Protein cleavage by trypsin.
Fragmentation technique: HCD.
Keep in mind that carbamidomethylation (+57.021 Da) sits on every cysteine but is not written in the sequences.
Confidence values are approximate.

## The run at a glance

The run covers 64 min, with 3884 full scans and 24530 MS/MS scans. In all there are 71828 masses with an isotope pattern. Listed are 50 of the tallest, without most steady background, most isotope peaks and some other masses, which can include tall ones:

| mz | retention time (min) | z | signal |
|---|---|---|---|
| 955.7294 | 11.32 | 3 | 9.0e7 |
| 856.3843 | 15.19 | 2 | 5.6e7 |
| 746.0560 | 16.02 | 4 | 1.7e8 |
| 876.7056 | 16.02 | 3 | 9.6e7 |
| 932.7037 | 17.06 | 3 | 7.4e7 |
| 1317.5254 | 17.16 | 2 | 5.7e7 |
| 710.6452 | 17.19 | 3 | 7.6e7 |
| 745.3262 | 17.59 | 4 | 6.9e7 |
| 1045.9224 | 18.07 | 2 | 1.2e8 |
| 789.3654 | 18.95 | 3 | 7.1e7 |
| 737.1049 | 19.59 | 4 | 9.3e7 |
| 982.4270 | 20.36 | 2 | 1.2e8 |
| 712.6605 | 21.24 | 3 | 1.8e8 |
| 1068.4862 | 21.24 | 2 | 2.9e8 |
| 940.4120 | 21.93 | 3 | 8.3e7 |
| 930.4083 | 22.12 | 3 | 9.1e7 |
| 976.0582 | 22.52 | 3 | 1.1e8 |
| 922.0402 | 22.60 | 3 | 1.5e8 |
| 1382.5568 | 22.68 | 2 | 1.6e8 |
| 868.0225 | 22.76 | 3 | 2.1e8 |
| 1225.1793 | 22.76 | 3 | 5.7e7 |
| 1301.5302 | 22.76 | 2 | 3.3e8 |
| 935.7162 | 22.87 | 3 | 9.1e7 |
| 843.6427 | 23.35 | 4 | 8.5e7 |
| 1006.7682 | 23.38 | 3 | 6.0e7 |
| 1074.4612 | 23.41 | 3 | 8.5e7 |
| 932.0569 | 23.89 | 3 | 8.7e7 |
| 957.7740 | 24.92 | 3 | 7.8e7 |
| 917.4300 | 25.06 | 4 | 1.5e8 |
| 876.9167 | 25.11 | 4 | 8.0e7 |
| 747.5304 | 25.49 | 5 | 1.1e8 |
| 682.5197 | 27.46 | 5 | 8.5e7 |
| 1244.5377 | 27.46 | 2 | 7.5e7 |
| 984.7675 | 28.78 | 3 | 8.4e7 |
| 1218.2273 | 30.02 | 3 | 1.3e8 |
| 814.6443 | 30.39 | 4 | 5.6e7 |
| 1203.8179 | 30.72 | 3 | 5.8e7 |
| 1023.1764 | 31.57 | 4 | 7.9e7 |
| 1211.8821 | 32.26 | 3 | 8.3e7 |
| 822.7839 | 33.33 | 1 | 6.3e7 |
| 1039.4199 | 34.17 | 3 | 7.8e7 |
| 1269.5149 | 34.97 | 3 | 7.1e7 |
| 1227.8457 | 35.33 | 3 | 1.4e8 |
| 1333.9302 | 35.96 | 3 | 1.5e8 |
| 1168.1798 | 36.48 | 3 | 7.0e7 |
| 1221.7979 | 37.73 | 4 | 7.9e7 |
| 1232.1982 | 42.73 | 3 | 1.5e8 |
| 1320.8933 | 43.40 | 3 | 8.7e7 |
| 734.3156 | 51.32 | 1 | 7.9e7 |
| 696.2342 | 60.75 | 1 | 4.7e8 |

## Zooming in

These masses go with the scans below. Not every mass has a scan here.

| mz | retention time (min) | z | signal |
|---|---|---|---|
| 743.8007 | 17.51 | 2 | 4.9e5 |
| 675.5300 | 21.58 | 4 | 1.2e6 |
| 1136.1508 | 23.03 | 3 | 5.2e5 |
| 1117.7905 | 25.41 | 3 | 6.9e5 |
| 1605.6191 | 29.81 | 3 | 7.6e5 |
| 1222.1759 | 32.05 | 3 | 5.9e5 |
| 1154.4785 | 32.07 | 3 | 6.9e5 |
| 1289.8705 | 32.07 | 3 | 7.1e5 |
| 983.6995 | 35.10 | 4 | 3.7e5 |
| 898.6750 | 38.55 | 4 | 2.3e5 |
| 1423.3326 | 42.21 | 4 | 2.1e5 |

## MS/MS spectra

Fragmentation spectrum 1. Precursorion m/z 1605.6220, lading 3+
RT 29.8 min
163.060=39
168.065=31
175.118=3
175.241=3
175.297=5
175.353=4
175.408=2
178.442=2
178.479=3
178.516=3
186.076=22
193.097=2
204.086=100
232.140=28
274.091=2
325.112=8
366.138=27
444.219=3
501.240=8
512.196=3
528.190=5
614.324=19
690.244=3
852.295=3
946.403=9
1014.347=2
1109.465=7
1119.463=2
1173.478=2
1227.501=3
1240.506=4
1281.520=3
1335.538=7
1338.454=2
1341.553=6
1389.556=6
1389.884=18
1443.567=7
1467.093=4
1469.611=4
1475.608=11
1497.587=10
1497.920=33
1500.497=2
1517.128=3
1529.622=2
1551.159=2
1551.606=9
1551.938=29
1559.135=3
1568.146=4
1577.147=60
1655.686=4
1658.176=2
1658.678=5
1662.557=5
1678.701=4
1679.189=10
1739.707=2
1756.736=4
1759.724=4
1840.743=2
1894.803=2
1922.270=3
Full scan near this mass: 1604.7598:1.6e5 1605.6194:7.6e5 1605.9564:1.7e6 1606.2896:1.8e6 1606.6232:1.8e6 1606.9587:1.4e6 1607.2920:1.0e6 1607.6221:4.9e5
Candidate: GYYNQSEAGSHTLQWMHGCELGPDGR plus an N-glycan near 1865 Da; its composition is open (strong, 90%)
Fragment assignments:
168.065  HexNAc-2H2O
175.118  y1+
186.076  HexNAc-H2O
193.097  a2+
204.086  HexNAc
232.140  y2+
366.138  HexHexNAc
444.219  y4+
501.240  y5+
528.190  Hex2HexNAc
614.324  y6+
1227.501  Y4+++
1281.520  Y5+++
1678.701  Y2++
1679.189  Y2++ iso1
1759.724  Y3++

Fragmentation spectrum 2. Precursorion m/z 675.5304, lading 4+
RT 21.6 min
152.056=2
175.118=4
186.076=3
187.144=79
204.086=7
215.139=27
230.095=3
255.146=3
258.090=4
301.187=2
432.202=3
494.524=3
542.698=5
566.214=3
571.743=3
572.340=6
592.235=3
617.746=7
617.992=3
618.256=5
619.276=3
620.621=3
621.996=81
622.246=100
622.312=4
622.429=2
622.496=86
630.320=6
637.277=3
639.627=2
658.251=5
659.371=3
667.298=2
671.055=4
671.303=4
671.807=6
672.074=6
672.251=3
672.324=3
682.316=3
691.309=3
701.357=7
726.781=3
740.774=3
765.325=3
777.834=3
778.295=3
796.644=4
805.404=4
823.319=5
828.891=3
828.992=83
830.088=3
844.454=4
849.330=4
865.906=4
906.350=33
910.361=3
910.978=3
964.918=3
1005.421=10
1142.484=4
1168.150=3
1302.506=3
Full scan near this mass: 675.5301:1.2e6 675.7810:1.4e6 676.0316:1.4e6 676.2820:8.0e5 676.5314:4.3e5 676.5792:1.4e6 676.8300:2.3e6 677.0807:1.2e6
Candidate: TLPCGNHTCEQVCHVGACGECPR (very strong, 99%)
Fragment assignments:
175.118  y1+
187.144  a2+
215.139  b2+
255.146  y2-NH3+
432.202  y3+
566.214  internal PCGNH
571.743  y10++
621.996  y21++++
622.246  y21++++ iso1
622.496  y21++++ iso2
765.325  y13++
778.295  y6+
796.644  y20+++
828.992  y21+++
849.330  y7+
906.350  y8+
1005.421  y9+
1142.484  y10+
1302.506  y11+

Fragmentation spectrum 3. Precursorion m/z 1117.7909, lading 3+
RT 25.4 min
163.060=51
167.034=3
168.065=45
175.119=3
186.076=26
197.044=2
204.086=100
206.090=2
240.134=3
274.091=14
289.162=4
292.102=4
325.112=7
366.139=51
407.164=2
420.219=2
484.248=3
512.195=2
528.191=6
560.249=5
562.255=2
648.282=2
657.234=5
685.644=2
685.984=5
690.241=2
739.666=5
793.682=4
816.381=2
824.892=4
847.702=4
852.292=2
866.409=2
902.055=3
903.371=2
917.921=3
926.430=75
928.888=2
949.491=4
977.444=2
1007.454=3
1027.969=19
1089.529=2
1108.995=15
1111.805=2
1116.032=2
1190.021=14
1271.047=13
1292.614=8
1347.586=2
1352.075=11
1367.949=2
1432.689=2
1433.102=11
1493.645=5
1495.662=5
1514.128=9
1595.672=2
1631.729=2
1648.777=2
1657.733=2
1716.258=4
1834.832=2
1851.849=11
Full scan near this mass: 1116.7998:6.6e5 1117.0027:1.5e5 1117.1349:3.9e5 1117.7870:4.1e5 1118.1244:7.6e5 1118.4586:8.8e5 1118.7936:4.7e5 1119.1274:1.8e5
Candidate: KENGMPMDIVNTSGR, glycosylated (about 1703 Da of glycan, composition uncertain) (strong, 90%)
Fragment assignments:
168.065  HexNAc-2H2O
175.119  y1+
186.076  HexNAc-H2O
204.086  HexNAc
240.134  b2-H2O+
366.139  HexHexNAc
420.219  y4+
528.191  Hex2HexNAc
560.249  b5+
685.644  Y2+++
685.984  Y2+++ iso1
739.666  Y3+++
793.682  Y4+++
824.892  Y0++
847.702  Y5+++
903.371  b8+
926.430  Y1++
1027.969  Y2++
1089.529  y10+
1108.995  Y3++
1190.021  Y4++
1271.047  Y5++
1648.777  Y0+
1851.849  Y1+

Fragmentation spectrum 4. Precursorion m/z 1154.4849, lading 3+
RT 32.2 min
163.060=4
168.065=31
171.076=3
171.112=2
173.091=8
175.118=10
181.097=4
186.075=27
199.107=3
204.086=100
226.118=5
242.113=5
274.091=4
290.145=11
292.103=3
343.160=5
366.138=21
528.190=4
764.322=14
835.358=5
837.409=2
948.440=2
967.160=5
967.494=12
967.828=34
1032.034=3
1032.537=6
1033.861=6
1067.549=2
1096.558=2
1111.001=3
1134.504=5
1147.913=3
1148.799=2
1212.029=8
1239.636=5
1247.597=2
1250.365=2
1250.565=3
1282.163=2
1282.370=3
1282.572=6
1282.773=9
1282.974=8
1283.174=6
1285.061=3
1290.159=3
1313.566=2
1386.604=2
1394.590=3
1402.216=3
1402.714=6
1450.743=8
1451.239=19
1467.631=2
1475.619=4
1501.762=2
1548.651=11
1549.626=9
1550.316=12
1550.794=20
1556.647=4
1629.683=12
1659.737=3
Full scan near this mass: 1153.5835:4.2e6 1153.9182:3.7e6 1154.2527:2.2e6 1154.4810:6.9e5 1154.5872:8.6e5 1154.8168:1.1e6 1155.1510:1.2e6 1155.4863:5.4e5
Candidate: GDHNDSYALLGELAPCGSTDK carrying about 1241 Da of N-glycan of unsettled composition (strong, 90%)
Fragment assignments:
168.065  HexNAc-2H2O
171.112  internal LG
173.091  y3-H2O++
186.075  HexNAc-H2O
204.086  HexNAc
292.103  b3-H2O+
366.138  HexHexNAc
528.190  Hex2HexNAc
764.322  y7+
835.358  y8+
948.440  y9+
1134.504  y11+
1212.029  Y1++
1247.597  y12+
1285.061  Y1+Fuc++
1313.566  Y2++
1386.604  Y2+Fuc++
1394.590  Y3++
1475.619  Y4++
1556.647  Y5++

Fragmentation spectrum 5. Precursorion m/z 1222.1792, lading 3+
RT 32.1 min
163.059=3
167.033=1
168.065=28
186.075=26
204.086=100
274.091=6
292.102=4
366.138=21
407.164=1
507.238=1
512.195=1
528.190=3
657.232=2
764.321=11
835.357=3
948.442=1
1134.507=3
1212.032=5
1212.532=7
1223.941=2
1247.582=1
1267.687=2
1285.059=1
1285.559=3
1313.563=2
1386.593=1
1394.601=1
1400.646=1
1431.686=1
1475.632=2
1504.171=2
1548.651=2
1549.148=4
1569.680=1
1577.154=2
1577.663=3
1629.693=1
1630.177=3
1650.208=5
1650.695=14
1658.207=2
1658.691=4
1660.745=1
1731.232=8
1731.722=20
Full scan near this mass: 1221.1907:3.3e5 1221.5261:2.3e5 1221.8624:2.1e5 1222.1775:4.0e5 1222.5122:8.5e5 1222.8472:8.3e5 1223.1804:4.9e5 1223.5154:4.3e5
Candidate: GDHNDSYALLGELAPCGSTDK, glycosylated (about 1445 Da of glycan, composition uncertain) (strong, 90%)
Fragment assignments:
168.065  HexNAc-2H2O
186.075  HexNAc-H2O
204.086  HexNAc
292.102  b3-H2O+
366.138  HexHexNAc
507.238  y5+
512.195  HexHexNAcFuc
528.190  Hex2HexNAc
764.321  y7+
835.357  y8+
948.442  y9+
1134.507  y11+
1212.032  Y1++
1212.532  Y1++ iso1
1247.582  y12+
1285.059  Y1+Fuc++
1285.559  Y1+Fuc++ iso1
1313.563  Y2++
1386.593  Y2+Fuc++
1394.601  Y3++
1475.632  Y4++

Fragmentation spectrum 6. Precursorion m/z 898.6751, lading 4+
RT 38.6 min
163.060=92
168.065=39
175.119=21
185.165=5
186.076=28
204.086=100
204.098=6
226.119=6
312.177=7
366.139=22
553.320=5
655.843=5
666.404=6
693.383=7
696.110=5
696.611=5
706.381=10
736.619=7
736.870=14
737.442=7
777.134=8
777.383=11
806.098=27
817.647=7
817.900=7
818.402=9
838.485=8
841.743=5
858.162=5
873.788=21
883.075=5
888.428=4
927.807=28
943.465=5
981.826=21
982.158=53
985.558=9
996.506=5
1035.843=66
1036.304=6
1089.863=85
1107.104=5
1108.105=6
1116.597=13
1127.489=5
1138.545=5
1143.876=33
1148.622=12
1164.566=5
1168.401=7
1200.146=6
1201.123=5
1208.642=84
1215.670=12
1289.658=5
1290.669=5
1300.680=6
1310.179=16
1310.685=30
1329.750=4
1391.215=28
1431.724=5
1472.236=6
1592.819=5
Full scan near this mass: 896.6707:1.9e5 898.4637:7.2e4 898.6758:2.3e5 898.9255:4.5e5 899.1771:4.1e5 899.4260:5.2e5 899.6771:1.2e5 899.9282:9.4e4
Candidate: APPRN[+1378.4757]YSVIVMFTALQLHR (strong, 90%)
Fragment assignments:
168.065  HexNAc-2H2O
175.119  y1+
186.076  HexNAc-H2O
204.086  HexNAc
312.177  y2+
366.139  HexHexNAc
553.320  y4+
666.404  y5+
696.110  Y3++++
736.619  Y4++++
736.870  Y4++++ iso1
737.442  y6+
777.134  Y5++++
777.383  Y5++++ iso1
806.098  Y1+++
838.485  y7+
873.788  Y2+++
927.807  Y3+++
981.826  Y4+++
982.158  Y4+++ iso1
985.558  y8+
1035.843  Y5+++
1107.104  Y0++
1116.597  y9+
1208.642  Y1++
1215.670  y10+
1310.179  Y2++
1310.685  Y2++ iso1
1391.215  Y3++
1472.236  Y4++

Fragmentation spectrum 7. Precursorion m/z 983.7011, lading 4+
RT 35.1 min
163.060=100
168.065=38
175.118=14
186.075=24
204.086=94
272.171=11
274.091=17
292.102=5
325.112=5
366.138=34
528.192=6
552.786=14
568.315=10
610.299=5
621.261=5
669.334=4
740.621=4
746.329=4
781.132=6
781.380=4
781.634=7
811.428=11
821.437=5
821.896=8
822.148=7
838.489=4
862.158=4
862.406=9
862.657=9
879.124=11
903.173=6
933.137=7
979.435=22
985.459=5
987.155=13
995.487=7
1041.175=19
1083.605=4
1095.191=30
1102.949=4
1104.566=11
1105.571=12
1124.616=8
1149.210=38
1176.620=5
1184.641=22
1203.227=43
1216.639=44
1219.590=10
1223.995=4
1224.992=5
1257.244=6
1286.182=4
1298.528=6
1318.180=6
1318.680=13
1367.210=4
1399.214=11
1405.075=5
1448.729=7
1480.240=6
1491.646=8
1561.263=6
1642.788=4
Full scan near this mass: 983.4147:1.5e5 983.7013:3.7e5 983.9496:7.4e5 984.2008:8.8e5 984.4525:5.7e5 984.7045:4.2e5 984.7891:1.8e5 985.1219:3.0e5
Candidate: unknown

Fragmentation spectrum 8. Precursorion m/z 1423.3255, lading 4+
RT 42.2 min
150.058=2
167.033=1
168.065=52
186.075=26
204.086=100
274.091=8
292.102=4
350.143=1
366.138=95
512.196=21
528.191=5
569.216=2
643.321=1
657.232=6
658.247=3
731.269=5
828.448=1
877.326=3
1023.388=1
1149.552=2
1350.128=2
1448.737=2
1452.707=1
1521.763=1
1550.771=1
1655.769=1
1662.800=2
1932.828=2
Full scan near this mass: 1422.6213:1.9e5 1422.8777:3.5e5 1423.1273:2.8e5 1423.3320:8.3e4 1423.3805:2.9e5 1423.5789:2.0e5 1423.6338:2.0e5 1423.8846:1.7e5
Candidate: unknown

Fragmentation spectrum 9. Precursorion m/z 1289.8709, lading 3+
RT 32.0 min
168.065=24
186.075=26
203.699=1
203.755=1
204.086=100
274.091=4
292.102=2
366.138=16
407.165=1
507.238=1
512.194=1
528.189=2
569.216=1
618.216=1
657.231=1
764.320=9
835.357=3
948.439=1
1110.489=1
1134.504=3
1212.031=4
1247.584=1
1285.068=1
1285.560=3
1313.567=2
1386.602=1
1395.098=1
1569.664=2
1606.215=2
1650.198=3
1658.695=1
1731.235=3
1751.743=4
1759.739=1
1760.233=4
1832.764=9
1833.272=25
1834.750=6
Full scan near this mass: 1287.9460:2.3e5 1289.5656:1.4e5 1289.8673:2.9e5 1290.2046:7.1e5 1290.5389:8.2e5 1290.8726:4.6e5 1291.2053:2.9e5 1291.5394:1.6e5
Candidate: GDHNDSYALLGELAPCGSTDK plus an N-glycan near 1648 Da; its composition is open (strong, 90%)
Fragment assignments:
168.065  HexNAc-2H2O
186.075  HexNAc-H2O
204.086  HexNAc
292.102  b3-H2O+
366.138  HexHexNAc
507.238  y5+
512.194  HexHexNAcFuc
528.189  Hex2HexNAc
618.216  internal PCGSTD
764.320  y7+
835.357  y8+
948.439  y9+
1110.489  Y0++
1134.504  y11+
1212.031  Y1++
1247.584  y12+
1285.068  Y1+Fuc++
1285.560  Y1+Fuc++ iso1
1313.567  Y2++
1386.602  Y2+Fuc++

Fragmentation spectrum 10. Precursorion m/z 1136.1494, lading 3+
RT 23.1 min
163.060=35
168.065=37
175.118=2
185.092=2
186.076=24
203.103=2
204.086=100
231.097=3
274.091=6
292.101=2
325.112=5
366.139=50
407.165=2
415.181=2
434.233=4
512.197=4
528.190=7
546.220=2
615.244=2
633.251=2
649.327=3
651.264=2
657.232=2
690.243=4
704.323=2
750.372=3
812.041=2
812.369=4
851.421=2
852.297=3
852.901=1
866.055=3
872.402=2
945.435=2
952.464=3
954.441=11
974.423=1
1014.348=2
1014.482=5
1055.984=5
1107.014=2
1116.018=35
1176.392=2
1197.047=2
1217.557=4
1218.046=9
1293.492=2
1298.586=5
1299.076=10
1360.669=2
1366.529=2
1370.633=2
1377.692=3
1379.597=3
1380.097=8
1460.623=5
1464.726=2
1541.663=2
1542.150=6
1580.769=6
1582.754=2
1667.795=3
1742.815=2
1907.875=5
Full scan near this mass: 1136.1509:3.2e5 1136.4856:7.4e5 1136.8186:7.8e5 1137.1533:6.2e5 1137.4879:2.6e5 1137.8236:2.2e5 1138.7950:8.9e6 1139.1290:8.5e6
Candidate: TETTMSPLTNTTTSQGTTR carrying about 1378 Da of N-glycan of unsettled composition (strong, 90%)
Fragment assignments:
168.065  HexNAc-2H2O
175.118  y1+
185.092  internal SP
186.076  HexNAc-H2O
203.103  a2+
204.086  HexNAc
231.097  b2+
366.139  HexHexNAc
415.181  b4-H2O+
434.233  y4+
528.190  Hex2HexNAc
546.220  b5-H2O+
633.251  b6-H2O+
649.327  y6+
651.264  b6+
750.372  y7+
812.041  Y2+++
812.369  Y2+++ iso1
851.421  y8+
866.055  Y3+++
952.464  y9+
1014.482  Y0++
1116.018  Y1++
1217.557  Y2++
1298.586  Y3++
1360.669  y13-NH3+
1377.692  y13+
1464.726  y14+

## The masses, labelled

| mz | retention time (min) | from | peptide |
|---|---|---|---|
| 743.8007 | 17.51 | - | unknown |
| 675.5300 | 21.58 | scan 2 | TLPCGNHTCEQVCHVGACGECPR |
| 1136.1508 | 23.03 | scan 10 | TETTMSPLTNTTTSQGTTR, glycosylated (about 1378 Da of glycan, composition uncertain) |
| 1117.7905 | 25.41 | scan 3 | KENGMPMDIVNTSGR plus an N-glycan near 1703 Da; its composition is open |
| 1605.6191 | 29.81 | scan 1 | GYYNQSEAGSHTLQWMHGCELGPDGR, glycosylated (about 1865 Da of glycan, composition uncertain) |
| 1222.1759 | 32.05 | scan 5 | GDHNDSYALLGELAPCGSTDK with an N-glycan of about 1445 Da, composition not settled |
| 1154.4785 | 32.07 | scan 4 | GDHNDSYALLGELAPCGSTDK plus an N-glycan near 1241 Da; its composition is open |
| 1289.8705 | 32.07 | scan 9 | GDHNDSYALLGELAPCGSTDK plus an N-glycan near 1648 Da; its composition is open |
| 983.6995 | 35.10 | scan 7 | unknown |
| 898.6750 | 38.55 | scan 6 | APPRN[+1378.4757]YSVIVMFTALQLHR |
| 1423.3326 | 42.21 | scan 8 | unknown |